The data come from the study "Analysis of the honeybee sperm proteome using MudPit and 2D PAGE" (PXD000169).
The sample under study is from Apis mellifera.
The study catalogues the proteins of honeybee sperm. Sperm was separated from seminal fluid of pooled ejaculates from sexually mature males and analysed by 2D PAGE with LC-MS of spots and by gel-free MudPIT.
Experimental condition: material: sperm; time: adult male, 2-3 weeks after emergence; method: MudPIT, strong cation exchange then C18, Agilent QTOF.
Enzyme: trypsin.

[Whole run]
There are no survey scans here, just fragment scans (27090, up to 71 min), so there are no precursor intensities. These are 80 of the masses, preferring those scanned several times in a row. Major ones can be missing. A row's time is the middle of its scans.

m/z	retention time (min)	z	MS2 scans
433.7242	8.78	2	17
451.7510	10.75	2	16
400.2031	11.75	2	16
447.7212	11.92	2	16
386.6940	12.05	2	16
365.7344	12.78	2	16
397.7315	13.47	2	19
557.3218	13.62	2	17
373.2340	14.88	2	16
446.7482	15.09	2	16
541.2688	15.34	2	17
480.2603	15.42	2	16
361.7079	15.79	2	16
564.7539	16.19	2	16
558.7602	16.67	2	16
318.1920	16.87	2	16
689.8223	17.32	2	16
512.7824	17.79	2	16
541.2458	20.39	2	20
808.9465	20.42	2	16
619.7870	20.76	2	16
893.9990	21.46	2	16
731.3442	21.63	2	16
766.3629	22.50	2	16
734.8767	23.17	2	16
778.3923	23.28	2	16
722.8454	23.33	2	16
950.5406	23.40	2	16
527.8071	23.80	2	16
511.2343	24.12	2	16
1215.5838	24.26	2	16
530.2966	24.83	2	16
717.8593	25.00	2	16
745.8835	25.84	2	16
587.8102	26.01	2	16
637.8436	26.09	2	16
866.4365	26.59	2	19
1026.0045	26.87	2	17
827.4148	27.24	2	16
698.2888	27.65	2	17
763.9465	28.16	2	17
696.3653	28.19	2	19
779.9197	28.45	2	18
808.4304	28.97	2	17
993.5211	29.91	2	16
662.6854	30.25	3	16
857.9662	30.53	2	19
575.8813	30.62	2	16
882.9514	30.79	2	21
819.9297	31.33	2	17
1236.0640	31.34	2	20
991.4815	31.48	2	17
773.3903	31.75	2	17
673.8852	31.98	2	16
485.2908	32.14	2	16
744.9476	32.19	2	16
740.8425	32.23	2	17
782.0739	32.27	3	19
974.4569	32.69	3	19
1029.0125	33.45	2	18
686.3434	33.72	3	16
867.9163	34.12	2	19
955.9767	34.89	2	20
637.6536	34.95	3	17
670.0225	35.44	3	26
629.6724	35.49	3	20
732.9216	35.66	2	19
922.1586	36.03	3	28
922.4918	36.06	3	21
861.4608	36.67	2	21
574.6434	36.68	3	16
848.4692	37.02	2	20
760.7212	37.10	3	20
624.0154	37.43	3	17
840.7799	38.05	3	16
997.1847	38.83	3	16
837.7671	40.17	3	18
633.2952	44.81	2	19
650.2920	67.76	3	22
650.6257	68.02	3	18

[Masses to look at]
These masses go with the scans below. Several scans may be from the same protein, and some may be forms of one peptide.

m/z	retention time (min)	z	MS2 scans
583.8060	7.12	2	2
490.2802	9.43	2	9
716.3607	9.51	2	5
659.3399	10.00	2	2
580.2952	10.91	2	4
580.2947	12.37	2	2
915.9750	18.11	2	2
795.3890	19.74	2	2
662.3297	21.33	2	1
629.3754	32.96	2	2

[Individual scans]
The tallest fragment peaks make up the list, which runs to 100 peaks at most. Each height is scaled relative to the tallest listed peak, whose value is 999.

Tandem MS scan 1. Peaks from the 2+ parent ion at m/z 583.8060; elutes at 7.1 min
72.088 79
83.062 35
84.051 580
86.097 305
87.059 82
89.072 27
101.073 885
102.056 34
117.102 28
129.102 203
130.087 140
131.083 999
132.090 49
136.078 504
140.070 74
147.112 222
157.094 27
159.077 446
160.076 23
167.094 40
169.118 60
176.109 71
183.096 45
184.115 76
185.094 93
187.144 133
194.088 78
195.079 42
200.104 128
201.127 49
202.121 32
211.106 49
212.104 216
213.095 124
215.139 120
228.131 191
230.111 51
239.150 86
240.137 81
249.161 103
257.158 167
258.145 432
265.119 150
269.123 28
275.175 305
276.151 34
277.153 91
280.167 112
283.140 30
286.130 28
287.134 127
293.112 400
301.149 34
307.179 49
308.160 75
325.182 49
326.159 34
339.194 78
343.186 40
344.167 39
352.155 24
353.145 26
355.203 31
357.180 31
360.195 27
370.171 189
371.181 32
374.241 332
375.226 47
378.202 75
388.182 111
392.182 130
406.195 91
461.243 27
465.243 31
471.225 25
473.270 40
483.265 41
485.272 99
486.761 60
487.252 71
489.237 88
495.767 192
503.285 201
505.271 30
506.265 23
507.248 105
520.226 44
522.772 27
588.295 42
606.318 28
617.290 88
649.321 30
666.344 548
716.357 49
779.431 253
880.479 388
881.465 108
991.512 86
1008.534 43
Fragment assignments:
86.097	immonium L/I
101.073	immonium Q
102.056	immonium E
129.102	y1-H2O
130.087	y1-NH3
131.083	a2
136.078	immonium Y
147.112	y1
159.077	b2
187.144	internal TI-CO
200.104	internal AQ
202.121	internal QT-CO
212.104	internal QT-H2O
215.139	internal TI
228.131	internal VQ
230.111	internal QT
249.161	internal IY-CO
257.158	y2-H2O
258.145	y2-NH3
265.119	internal YE-CO
269.123	b3-H2O
275.175	y2
277.153	internal IY
283.140	internal AQT-H2O
287.134	b3
293.112	internal YE
301.149	internal AQT
357.180	internal EVQ
360.195	internal TIY-H2O
370.171	b4-H2O
371.181	b4-H2O 13C
374.241	y3
378.202	internal TIY
388.182	b4
392.182	internal YEV
406.195	internal IYE
483.265	b5-H2O
485.272	y4-H2O
495.767	y8-H2O^2
503.285	y4
505.271	internal IYEV
506.265	internal QTIY
507.248	internal TIYE
649.321	y5-NH3
666.344	y5
779.431	y6
880.479	y7
991.512	y8-NH3
1008.534	y8
Assignment: SAQTIYEVQK (high, 99%)
Source protein: L-lactate dehydrogenase (LOC411188, A0A7M7TFA8)

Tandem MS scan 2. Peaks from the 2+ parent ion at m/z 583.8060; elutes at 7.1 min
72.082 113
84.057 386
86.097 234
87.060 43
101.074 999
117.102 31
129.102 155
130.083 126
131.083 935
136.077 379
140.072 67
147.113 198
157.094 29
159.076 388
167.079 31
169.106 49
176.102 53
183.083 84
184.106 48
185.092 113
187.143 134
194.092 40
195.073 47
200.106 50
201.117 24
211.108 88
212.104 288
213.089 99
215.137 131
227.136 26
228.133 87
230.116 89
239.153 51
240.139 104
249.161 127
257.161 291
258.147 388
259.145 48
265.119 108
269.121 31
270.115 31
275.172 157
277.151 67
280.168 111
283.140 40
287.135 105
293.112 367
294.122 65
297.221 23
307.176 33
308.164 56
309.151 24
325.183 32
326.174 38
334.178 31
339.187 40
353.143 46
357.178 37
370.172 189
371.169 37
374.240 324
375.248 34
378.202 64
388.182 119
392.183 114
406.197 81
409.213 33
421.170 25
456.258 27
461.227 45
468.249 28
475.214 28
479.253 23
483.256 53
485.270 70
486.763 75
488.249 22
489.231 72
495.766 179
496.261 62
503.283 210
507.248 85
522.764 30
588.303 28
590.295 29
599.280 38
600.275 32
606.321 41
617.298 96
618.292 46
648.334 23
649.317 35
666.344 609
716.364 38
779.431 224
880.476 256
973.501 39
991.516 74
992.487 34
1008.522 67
Same precursor as scan 1 and at about the same time. Shared peaks include scan 1's b4, y1, y2, y3, y4, y5, y6 and y7.
Fragment assignments:
72.082	immonium V
86.097	immonium L/I
101.074	immonium Q
129.102	y1-H2O
131.083	a2
136.077	immonium Y
147.113	y1
159.076	b2
187.143	internal TI-CO
200.106	internal AQ
212.104	internal QT-H2O
215.137	internal TI
228.133	internal VQ
230.116	internal QT
249.161	internal IY-CO
257.161	y2-H2O
258.147	y2-NH3
265.119	internal YE-CO
269.121	b3-H2O
275.172	y2
277.151	internal IY
287.135	b3
293.112	internal YE
357.178	internal EVQ
370.172	b4-H2O
371.169	b4-H2O 13C
374.240	y3
375.248	y3 13C
378.202	internal TIY
388.182	b4
392.183	internal YEV
406.197	internal IYE
483.256	b5-H2O
485.270	y4-H2O
495.766	y8-H2O^2
496.261	y8-NH3^2
503.283	y4
507.248	internal TIYE
648.334	y5-H2O
649.317	y5-NH3
666.344	y5
779.431	y6
880.476	y7
991.516	y8-NH3
Assignment: SAQTIYEVQK (high, 99%)
Source protein: L-lactate dehydrogenase (LOC411188, A0A7M7TFA8)

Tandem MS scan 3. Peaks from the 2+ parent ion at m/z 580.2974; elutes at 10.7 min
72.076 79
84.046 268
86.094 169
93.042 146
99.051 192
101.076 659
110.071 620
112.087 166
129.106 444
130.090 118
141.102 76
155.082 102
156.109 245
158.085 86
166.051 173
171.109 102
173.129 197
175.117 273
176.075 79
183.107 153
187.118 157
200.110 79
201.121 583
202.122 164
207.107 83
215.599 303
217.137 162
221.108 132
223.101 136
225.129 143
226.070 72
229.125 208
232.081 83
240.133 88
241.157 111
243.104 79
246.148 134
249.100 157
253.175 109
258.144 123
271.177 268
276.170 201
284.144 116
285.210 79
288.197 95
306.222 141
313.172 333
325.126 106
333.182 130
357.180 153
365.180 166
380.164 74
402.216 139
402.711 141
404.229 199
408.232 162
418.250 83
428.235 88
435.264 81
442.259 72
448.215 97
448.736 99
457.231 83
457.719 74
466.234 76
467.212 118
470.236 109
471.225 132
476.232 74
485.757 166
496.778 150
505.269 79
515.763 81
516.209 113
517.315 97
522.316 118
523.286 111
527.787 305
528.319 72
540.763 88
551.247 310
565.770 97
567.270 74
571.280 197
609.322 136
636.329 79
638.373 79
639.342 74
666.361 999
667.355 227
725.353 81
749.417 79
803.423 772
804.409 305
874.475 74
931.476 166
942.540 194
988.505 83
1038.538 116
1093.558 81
Fragment assignments:
84.046	immonium Q-NH3
86.094	immonium L/I
110.071	immonium H
112.087	immonium R-NH3
175.117	y1
201.121	a2
202.122	a2 13C
229.125	b2
271.177	y2-NH3
288.197	y2
357.180	b3
402.216	y7^2
402.711	y7^2 13C
418.250	y3-NH3
435.264	y3
457.231	y8-H2O^2
457.719	y8-NH3^2
466.234	y8^2
476.232	b4-H2O
505.269	y4-NH3
522.316	y4
551.247	b5
571.280	precursor-H2O^2
609.322	y5
666.361	y6
667.355	y6 13C
803.423	y7
931.476	y8
Assignment: DLQHGSSFLR (high, 99%)
Source protein: L-lactate dehydrogenase (LOC411188, A0A7M7TFA8)

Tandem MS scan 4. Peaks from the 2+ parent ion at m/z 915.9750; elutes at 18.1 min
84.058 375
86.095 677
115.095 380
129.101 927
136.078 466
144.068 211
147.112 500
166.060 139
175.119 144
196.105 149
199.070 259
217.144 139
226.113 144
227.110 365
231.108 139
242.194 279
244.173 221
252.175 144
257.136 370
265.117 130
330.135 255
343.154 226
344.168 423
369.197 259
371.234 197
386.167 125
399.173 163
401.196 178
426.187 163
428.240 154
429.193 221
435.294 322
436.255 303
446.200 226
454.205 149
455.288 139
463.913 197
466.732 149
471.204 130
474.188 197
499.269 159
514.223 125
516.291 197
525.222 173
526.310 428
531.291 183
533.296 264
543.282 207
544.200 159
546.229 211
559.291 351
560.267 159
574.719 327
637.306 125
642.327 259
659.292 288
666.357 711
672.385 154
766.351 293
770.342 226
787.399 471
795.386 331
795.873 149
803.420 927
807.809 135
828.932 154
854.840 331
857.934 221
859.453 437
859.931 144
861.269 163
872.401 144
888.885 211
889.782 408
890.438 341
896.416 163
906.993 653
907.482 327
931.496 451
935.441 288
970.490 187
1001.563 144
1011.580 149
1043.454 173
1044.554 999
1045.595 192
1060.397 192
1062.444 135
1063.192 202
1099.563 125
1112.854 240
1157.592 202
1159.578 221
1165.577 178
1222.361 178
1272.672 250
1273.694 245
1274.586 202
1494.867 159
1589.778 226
Against scan 3, the neutral mass is about 671.36 Da heavier. Shared peaks include scan 3's y1, y6, y7 and y8.
Fragment assignments:
86.095	immonium L/I
175.119	y1
242.194	b2
428.240	b4
446.200	internal KGEM
531.291	a5
559.291	b5
666.357	y6
672.385	b6
787.399	b7
795.386	y14^2
803.420	y7
828.932	b15^2
859.453	y15^2
906.993	precursor-H2O^2
907.482	precursor-NH3^2
931.496	y8
1044.554	y9
1159.578	y10
1165.577	b10
1272.672	y11
1273.694	y11 13C
1589.778	y14
Assignment: LKGEMLDLQHGSSFLR (high, 99%)
Source protein: L-lactate dehydrogenase (LOC411188, A0A7M7TFA8)

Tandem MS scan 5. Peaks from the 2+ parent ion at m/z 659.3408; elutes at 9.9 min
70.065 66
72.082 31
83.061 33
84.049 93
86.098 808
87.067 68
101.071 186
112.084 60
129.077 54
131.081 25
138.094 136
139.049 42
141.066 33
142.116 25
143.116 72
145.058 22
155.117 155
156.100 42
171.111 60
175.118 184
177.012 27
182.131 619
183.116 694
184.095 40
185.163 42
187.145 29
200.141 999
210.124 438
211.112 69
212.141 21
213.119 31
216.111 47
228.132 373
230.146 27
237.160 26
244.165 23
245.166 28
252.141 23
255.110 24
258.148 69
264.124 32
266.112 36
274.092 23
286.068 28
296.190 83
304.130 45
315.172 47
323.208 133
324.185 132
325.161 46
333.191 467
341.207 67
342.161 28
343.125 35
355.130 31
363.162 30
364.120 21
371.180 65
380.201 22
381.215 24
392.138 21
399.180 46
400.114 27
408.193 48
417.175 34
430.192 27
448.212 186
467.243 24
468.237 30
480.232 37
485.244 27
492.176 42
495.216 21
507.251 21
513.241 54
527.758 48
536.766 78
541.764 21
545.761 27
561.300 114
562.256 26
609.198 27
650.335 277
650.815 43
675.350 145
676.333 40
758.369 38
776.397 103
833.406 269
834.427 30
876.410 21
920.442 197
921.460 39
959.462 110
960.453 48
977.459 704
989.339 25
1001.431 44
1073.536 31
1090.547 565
Fragment assignments:
72.082	immonium V
86.098	immonium L/I
101.071	a1
112.084	immonium R-NH3
143.116	internal IG-CO
145.058	internal GS
171.111	internal IG
175.118	y1
200.141	a2
210.124	b2-H2O
211.112	b2-NH3
228.132	b2
258.148	internal IGS
315.172	y3-H2O
323.208	b3-H2O
324.185	b3-NH3
333.191	y3
341.207	b3
381.215	b4-NH3
408.193	y8-H2O^2
430.192	y4-H2O
448.212	y4
468.237	b5-NH3
480.232	y10-H2O^2
536.766	y11-H2O^2
545.761	y11^2
561.300	y5
650.335	precursor-H2O^2
650.815	precursor-NH3^2
675.350	y6
758.369	y7-H2O
776.397	y7
833.406	y8
920.442	y9
921.460	y9 13C
959.462	y10-H2O
960.453	y10-NH3
977.459	y10
1073.536	y11-NH3
1090.547	y11
Assignment: QVIGSGTNLDSAR (high, 99%)
Source protein: L-lactate dehydrogenase (LOC411188, A0A7M7TFA8)

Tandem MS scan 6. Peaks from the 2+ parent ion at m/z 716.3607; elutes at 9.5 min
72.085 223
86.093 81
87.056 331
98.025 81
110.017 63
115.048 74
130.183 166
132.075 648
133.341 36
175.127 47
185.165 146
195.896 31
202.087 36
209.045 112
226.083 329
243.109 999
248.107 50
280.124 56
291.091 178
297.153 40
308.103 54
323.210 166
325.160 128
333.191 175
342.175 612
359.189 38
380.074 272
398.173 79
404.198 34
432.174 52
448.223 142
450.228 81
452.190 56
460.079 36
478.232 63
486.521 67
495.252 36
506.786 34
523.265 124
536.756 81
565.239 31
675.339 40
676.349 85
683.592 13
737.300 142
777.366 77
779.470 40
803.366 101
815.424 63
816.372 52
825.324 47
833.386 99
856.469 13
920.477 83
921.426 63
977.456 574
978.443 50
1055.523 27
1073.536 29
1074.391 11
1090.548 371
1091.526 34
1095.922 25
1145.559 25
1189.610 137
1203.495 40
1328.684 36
Compared with scan 5, the neutral mass is about 114.04 Da heavier. Recurring here: scan 5's y3, y4, y6, y8, y10 and y11. Shifted by that mass: scan 5's b2 to 342.175 (b3 here).
Fragment assignments:
87.056	a1
226.083	b2-NH3
243.109	b2
325.160	b3-NH3
333.191	y3
342.175	b3
448.223	y4
495.252	b5-NH3
536.756	y11-H2O^2
675.339	y6
815.424	y8-H2O
816.372	y8-NH3
833.386	y8
977.456	y10
978.443	y10 13C
1073.536	y11-NH3
1090.548	y11
1189.610	y12
Assignment: NQVIGSGTNLDSAR (high, 99%)
Source protein: L-lactate dehydrogenase (LOC411188, A0A7M7TFA8)

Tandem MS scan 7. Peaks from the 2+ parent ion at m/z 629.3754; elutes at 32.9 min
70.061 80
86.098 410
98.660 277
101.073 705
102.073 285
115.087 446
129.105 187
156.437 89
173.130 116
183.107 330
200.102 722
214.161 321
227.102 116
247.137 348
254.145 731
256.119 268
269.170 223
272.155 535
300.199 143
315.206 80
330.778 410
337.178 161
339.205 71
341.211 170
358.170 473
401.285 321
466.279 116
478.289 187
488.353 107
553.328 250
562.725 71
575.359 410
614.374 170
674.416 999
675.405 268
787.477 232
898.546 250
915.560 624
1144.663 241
Fragment assignments:
86.098	immonium L/I
101.073	immonium Q
173.130	a2
200.102	internal AQ
254.145	b3-H2O
272.155	b3
341.211	internal QIV
358.170	internal SAAQ
401.285	y3
575.359	y5
674.416	y6
898.546	y8-NH3
915.560	y8
1144.663	y11
Assignment: LSAAQIVSSILR (high, 99%)
Source protein: L-lactate dehydrogenase (LOC411188, A0A7M7TFA8)

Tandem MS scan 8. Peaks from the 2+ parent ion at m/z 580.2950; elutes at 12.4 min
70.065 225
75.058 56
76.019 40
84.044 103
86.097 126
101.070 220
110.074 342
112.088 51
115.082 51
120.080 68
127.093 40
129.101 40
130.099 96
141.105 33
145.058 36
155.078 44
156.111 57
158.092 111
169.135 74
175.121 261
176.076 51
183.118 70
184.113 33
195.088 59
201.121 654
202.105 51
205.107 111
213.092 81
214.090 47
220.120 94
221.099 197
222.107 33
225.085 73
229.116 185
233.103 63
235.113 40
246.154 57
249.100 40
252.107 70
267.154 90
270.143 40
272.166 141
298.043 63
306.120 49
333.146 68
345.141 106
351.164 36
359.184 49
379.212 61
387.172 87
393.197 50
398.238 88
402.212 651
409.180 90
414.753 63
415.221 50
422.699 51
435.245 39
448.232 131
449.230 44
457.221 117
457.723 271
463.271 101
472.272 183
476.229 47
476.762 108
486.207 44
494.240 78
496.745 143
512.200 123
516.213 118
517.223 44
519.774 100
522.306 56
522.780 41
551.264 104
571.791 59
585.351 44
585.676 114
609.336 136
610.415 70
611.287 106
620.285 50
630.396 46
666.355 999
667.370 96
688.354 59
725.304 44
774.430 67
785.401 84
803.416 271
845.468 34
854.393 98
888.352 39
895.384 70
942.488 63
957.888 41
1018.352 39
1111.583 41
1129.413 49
The same precursor as scan 3, but 2 min later. Recurring here: that scan's y1, y4, y5, y6, y7 and y7^2.
Fragment assignments:
84.044	immonium Q-NH3
86.097	immonium L/I
101.070	immonium Q
110.074	immonium H
112.088	immonium R-NH3
120.080	immonium F
145.058	internal GS
158.092	y1-NH3
175.121	y1
195.088	internal HG
201.121	a2
229.116	b2
235.113	internal SF
379.212	internal LQH
393.197	y7-H2O^2
402.212	y7^2
457.221	y8-H2O^2
457.723	y8-NH3^2
476.229	b4-H2O
494.240	b4
522.306	y4
522.780	y9^2
551.264	b5
571.791	precursor-NH3^2
609.336	y5
620.285	b6-H2O
666.355	y6
667.370	y6 13C
725.304	b7
785.401	y7-H2O
803.416	y7
854.393	b8-H2O
Assignment: DLQHGSSFLR (high, 99%)
Source protein: L-lactate dehydrogenase (LOC411188, A0A7M7TFA8)

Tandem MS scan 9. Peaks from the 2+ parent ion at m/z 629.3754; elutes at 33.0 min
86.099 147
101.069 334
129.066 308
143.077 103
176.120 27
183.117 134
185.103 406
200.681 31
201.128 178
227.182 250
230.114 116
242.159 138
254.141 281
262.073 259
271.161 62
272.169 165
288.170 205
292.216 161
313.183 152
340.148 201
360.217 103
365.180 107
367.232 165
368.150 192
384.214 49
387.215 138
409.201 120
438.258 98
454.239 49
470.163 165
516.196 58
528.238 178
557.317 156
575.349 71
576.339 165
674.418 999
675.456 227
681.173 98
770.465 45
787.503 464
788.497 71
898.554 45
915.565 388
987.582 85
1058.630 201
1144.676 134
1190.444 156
The same precursor as scan 7 and at about the same time. Shared peaks include scan 7's y5, y6, y8 and y11.
Fragment assignments:
86.099	immonium L/I
101.069	immonium Q
183.117	b2-H2O
201.128	b2
230.114	internal SAA
254.141	b3-H2O
272.169	b3
313.183	internal AQI
454.239	b5-NH3
575.349	y5
674.418	y6
770.465	b8
787.503	y7
788.497	y7 13C
898.554	y8-NH3
915.565	y8
1144.676	y11
Assignment: LSAAQIVSSILR (high, 99%)
Source protein: L-lactate dehydrogenase (LOC411188, A0A7M7TFA8)

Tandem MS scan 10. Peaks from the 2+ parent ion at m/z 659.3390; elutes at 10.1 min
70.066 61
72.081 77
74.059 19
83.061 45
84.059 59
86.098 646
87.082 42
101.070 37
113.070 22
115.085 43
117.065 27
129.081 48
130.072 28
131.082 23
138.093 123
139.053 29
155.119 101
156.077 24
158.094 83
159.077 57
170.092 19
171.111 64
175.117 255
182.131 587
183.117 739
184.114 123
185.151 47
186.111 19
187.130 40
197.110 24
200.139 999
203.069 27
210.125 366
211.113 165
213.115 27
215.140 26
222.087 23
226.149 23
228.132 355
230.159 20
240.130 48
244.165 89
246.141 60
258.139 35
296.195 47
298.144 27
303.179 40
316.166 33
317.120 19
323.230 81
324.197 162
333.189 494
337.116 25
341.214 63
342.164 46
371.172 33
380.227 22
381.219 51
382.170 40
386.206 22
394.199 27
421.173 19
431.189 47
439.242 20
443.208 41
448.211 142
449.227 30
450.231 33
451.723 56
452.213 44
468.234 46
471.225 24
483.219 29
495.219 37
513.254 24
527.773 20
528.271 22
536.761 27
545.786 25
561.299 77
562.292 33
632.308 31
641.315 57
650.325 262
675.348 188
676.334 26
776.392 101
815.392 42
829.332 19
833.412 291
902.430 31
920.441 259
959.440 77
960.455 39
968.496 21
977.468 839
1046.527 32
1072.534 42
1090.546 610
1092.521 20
Same precursor as scan 5 and at about the same time. The peaks in common include scan 5's y4, y5, y6, y7, y8, y9, y10 and y11.
Fragment assignments:
72.081	immonium V
74.059	immonium T
86.098	immonium L/I
101.070	a1
131.082	internal GT-CO
158.094	y1-NH3
159.077	internal GT
171.111	internal IG
175.117	y1
200.139	a2
203.069	internal DS
210.125	b2-H2O
211.113	b2-NH3
228.132	b2
316.166	y3-NH3
324.197	b3-NH3
333.189	y3
341.214	b3
380.227	b4-H2O
381.219	b4-NH3
386.206	internal GTNL
431.189	y4-NH3
448.211	y4
451.723	y9-H2O^2
452.213	y9-NH3^2
468.234	b5-NH3
536.761	y11-H2O^2
545.786	y11^2
561.299	y5
650.325	precursor-H2O^2
675.348	y6
776.392	y7
815.392	y8-H2O
833.412	y8
902.430	y9-H2O
920.441	y9
959.440	y10-H2O
960.455	y10-NH3
968.496	b10-NH3
977.468	y10
1072.534	b11
1090.546	y11
Assignment: QVIGSGTNLDSAR (high, 99%)
Source protein: L-lactate dehydrogenase (LOC411188, A0A7M7TFA8)

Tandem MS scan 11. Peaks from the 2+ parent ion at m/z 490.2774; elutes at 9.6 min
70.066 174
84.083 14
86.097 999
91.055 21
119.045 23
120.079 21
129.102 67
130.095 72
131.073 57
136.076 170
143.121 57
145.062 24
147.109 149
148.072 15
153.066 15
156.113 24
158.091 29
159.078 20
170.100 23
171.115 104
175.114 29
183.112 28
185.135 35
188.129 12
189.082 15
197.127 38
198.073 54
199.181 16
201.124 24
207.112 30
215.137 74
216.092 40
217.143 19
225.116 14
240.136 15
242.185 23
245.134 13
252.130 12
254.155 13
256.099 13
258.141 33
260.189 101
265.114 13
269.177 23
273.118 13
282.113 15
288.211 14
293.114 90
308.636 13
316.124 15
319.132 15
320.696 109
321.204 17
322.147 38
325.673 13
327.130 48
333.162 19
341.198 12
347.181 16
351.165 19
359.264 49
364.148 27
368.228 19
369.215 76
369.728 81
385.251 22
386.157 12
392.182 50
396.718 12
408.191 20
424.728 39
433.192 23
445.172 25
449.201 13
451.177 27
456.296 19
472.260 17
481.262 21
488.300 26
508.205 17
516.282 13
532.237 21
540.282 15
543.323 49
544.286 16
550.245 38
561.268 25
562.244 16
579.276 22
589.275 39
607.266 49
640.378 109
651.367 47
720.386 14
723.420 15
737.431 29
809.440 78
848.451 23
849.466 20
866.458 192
Fragment assignments:
84.083	immonium K-NH3
86.097	immonium L/I
129.102	y1-H2O
136.076	immonium Y
143.121	a2
145.062	internal GS
147.109	y1
159.078	internal SA
171.115	b2
216.092	internal GSA
240.136	b3-H2O
242.185	y2-H2O
258.141	b3
260.189	y2
265.114	internal YE-CO
293.114	internal YE
359.264	y3
364.148	internal AYE
392.182	internal YEV
396.718	y7-NH3^2
424.728	y8-H2O^2
451.177	internal SAYE
481.262	precursor-H2O^2
488.300	y4
651.367	y5
809.440	y7
848.451	y8-H2O
849.466	y8-NH3
866.458	y8
Assignment: IGSAYEVIK (high, 99%)
Source protein: L-lactate dehydrogenase (LOC411188, A0A7M7TFA8)

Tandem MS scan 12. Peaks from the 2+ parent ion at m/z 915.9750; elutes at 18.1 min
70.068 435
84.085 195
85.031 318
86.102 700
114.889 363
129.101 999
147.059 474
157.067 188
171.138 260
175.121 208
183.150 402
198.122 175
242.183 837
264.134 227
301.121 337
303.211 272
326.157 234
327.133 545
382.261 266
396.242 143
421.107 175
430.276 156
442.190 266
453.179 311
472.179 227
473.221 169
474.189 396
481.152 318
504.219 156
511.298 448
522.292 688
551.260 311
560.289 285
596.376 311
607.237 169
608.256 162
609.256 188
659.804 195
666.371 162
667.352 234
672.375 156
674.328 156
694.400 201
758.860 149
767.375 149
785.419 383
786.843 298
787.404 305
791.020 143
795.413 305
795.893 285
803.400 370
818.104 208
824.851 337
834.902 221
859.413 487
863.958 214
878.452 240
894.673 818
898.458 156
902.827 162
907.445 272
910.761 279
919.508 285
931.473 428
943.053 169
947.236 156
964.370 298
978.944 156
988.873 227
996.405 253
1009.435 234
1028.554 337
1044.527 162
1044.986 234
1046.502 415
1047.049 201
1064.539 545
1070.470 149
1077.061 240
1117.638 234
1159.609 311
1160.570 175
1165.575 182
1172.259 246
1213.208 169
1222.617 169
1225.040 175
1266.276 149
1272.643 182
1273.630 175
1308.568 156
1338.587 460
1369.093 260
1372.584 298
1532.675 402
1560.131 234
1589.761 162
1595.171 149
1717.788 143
Same precursor as scan 4 and at about the same time. Shared peaks include that scan's b6, b7, b10, y1, y6 and y14.
Fragment assignments:
175.121	y1
242.183	b2
522.292	y4
666.371	y6
672.375	b6
785.419	y7-H2O
786.843	y14-NH3^2
787.404	b7
795.413	y14^2
803.400	y7
859.413	y15^2
907.445	precursor-NH3^2
931.473	y8
1028.554	b9
1044.527	y9
1159.609	y10
1165.575	b10
1222.617	b11
1272.643	y11
1273.630	y11 13C
1589.761	y14
Assignment: LKGEMLDLQHGSSFLR (high, 99%)
Source protein: L-lactate dehydrogenase (LOC411188, A0A7M7TFA8)

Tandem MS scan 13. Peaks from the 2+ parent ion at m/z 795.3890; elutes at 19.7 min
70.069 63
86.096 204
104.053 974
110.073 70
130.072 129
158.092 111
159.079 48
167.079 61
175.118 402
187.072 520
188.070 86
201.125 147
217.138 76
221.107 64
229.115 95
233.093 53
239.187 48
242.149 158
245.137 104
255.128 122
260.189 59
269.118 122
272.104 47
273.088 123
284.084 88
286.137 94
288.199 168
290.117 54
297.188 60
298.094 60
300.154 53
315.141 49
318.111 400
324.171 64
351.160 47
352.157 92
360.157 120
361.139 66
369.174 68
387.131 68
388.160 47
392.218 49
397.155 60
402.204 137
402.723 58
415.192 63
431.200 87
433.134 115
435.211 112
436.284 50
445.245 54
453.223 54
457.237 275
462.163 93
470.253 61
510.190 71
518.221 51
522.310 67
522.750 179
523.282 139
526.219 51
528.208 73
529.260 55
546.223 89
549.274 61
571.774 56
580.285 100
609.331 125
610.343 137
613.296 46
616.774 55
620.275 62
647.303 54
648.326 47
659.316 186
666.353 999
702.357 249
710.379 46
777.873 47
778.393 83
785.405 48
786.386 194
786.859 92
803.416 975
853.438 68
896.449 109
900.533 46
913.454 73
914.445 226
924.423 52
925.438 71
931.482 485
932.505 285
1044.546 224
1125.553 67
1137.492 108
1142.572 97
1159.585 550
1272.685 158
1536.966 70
Compared with scan 4, this peptide measures about 241.17 Da lighter. Shared peaks include scan 4's y1, y6, y7, y8, y9, y10 and y11. Shifted by that mass: that scan's b4 to 187.072 (b2 here), b5 to 318.111 (b3 here), b7 to 546.223 (b5 here), b10 to 924.423 (b8 here).
Fragment assignments:
86.096	immonium L/I
104.053	immonium M
110.073	immonium H
158.092	y1-NH3
159.079	a2
175.118	y1
187.072	b2
201.125	internal LD-CO
229.115	internal LD
242.149	internal LQ
288.199	y2
290.117	a3
318.111	b3
360.157	internal MLD
402.204	y7^2
431.200	b4
457.237	y8-H2O^2
470.253	internal LDLQ
518.221	a5
522.310	y4
526.219	b10-NH3^2
528.208	b5-H2O
546.223	b5
571.774	y10-NH3^2
580.285	y10^2
609.331	y5
648.326	y6-H2O
659.316	b6
666.353	y6
702.357	y12^2
785.405	y7-H2O
786.386	precursor-H2O^2
786.859	precursor-NH3^2
803.416	y7
913.454	y8-H2O
914.445	y8-NH3
924.423	b8
931.482	y8
1044.546	y9
1137.492	b11-H2O
1142.572	y10-NH3
1159.585	y10
1272.685	y11
Assignment: GEMLDLQHGSSFLR (high, 99%)
Source protein: L-lactate dehydrogenase (LOC411188, A0A7M7TFA8)

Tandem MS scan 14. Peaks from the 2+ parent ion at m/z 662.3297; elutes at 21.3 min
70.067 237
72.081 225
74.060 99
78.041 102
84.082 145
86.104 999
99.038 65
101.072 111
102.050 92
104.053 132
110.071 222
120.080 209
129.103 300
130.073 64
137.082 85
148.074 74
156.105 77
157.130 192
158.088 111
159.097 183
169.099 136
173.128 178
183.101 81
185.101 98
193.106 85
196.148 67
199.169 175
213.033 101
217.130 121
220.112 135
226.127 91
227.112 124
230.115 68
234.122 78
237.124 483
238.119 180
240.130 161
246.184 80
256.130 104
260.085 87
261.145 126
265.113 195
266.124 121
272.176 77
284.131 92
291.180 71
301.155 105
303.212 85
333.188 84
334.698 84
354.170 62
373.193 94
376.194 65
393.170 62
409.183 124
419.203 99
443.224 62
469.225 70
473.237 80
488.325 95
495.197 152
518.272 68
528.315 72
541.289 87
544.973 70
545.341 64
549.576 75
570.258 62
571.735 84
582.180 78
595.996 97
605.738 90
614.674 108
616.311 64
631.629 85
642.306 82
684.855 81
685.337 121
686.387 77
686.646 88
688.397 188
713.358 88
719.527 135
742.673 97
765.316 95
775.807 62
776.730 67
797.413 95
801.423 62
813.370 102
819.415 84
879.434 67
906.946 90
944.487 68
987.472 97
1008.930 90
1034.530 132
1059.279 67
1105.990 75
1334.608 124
Fragment assignments: none made
Assignment: no reliable match

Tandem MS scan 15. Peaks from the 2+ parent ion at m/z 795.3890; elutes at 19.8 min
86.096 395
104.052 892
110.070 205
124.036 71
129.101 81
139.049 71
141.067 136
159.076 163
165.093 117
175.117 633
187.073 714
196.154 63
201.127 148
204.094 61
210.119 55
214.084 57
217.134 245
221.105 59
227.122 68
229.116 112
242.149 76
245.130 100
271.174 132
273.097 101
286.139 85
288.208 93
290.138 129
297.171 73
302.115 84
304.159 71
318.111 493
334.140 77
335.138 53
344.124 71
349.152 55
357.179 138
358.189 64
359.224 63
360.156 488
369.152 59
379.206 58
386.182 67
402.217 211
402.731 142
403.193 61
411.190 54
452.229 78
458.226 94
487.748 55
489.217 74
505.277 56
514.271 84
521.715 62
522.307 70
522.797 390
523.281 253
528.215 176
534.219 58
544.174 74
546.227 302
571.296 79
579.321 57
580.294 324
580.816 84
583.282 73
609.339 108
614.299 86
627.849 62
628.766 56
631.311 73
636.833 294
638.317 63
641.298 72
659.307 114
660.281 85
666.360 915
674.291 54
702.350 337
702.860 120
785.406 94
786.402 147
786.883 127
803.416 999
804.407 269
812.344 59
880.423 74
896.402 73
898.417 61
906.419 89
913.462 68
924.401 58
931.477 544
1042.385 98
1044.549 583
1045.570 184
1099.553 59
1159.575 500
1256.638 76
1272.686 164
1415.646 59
Same precursor as scan 13 and at about the same time. Shared peaks include that scan's y6, y7, y8, y9, y10, y10^2, y11 and y12^2.
Fragment assignments:
86.096	immonium L/I
104.052	immonium M
110.070	immonium H
159.076	a2
175.117	y1
187.073	b2
201.127	internal LD-CO
217.134	internal ML-CO
229.116	internal LD
242.149	internal LQ
245.130	internal ML
271.174	y2-NH3
288.208	y2
318.111	b3
357.179	internal DLQ
360.156	internal MLD
369.152	internal HGSS
379.206	internal LQH
402.217	y7^2
505.277	y4-NH3
514.271	y9-NH3^2
522.307	y4
522.797	y9^2
528.215	b5-H2O
546.227	b5
571.296	y10-H2O^2
580.294	y10^2
609.339	y5
627.849	y11-H2O^2
631.311	a6
636.833	y11^2
641.298	b6-H2O
659.307	b6
666.360	y6
702.350	y12^2
702.860	y12^2 13C
785.406	y7-H2O
786.402	precursor-H2O^2
786.883	precursor-NH3^2
803.416	y7
804.407	y7 13C
906.419	b8-H2O
913.462	y8-H2O
924.401	b8
931.477	y8
1044.549	y9
1045.570	y9 13C
1159.575	y10
1272.686	y11
1415.646	b13
Assignment: GEMLDLQHGSSFLR (high, 99%)
Source protein: L-lactate dehydrogenase (LOC411188, A0A7M7TFA8)

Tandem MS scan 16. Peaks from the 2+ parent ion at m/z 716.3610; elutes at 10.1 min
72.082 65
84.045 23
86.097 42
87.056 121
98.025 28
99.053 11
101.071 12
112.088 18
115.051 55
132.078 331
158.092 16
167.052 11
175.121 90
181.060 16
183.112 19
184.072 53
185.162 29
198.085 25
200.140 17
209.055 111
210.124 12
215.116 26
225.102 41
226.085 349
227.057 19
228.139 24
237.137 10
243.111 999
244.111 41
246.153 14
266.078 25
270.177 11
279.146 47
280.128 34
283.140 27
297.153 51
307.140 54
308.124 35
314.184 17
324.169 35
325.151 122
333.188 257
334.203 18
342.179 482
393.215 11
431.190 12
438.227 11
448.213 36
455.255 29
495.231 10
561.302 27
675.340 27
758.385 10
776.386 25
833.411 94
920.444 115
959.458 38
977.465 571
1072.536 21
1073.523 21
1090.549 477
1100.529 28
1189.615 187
The same precursor as scan 6. The peaks in common include that scan's b2, b3, y3, y4, y6, y10, y11 and y12.
Fragment assignments:
72.082	immonium V
84.045	immonium Q-NH3
86.097	immonium L/I
87.056	a1
101.071	immonium Q
112.088	immonium R-NH3
158.092	y1-NH3
175.121	y1
200.140	internal QV-CO
215.116	a2
225.102	b2-H2O
226.085	b2-NH3
228.139	internal QV
243.111	b2
244.111	b2 13C
246.153	y2
270.177	internal VIG
314.184	a3
324.169	b3-H2O
325.151	b3-NH3
333.188	y3
342.179	b3
431.190	y4-NH3
438.227	b4-NH3
448.213	y4
455.255	b4
561.302	y5
675.340	y6
758.385	y7-H2O
776.386	y7
833.411	y8
920.444	y9
959.458	y10-H2O
977.465	y10
1072.536	y11-H2O
1073.523	y11-NH3
1090.549	y11
1189.615	y12
Assignment: NQVIGSGTNLDSAR (high, 99%)
Source protein: L-lactate dehydrogenase (LOC411188, A0A7M7TFA8)

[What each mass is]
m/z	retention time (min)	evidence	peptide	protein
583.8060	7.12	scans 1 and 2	SAQTIYEVQK	L-lactate dehydrogenase (A0A7M7TFA8)
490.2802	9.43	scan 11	IGSAYEVIK	L-lactate dehydrogenase (A0A7M7TFA8)
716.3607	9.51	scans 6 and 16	NQVIGSGTNLDSAR	L-lactate dehydrogenase (A0A7M7TFA8)
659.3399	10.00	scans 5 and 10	QVIGSGTNLDSAR	L-lactate dehydrogenase (A0A7M7TFA8)
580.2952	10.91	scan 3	DLQHGSSFLR	L-lactate dehydrogenase (A0A7M7TFA8)
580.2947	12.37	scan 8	DLQHGSSFLR	L-lactate dehydrogenase (A0A7M7TFA8)
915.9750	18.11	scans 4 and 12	LKGEMLDLQHGSSFLR	L-lactate dehydrogenase (A0A7M7TFA8)
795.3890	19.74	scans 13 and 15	GEMLDLQHGSSFLR	L-lactate dehydrogenase (A0A7M7TFA8)
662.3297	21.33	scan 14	not assigned	-
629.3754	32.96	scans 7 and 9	LSAAQIVSSILR	L-lactate dehydrogenase (A0A7M7TFA8)

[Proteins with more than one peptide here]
- Scans 1, 2, 3, 4, 5, 6, 7, 8, 9, 10, 11, 12, 13, 15 and 16: 8 peptides of L-lactate dehydrogenase (LOC411188, A0A7M7TFA8). These scans cover residues 61-76, 159-172, 238-246, 257-268 and 322-331 of its 335 residues.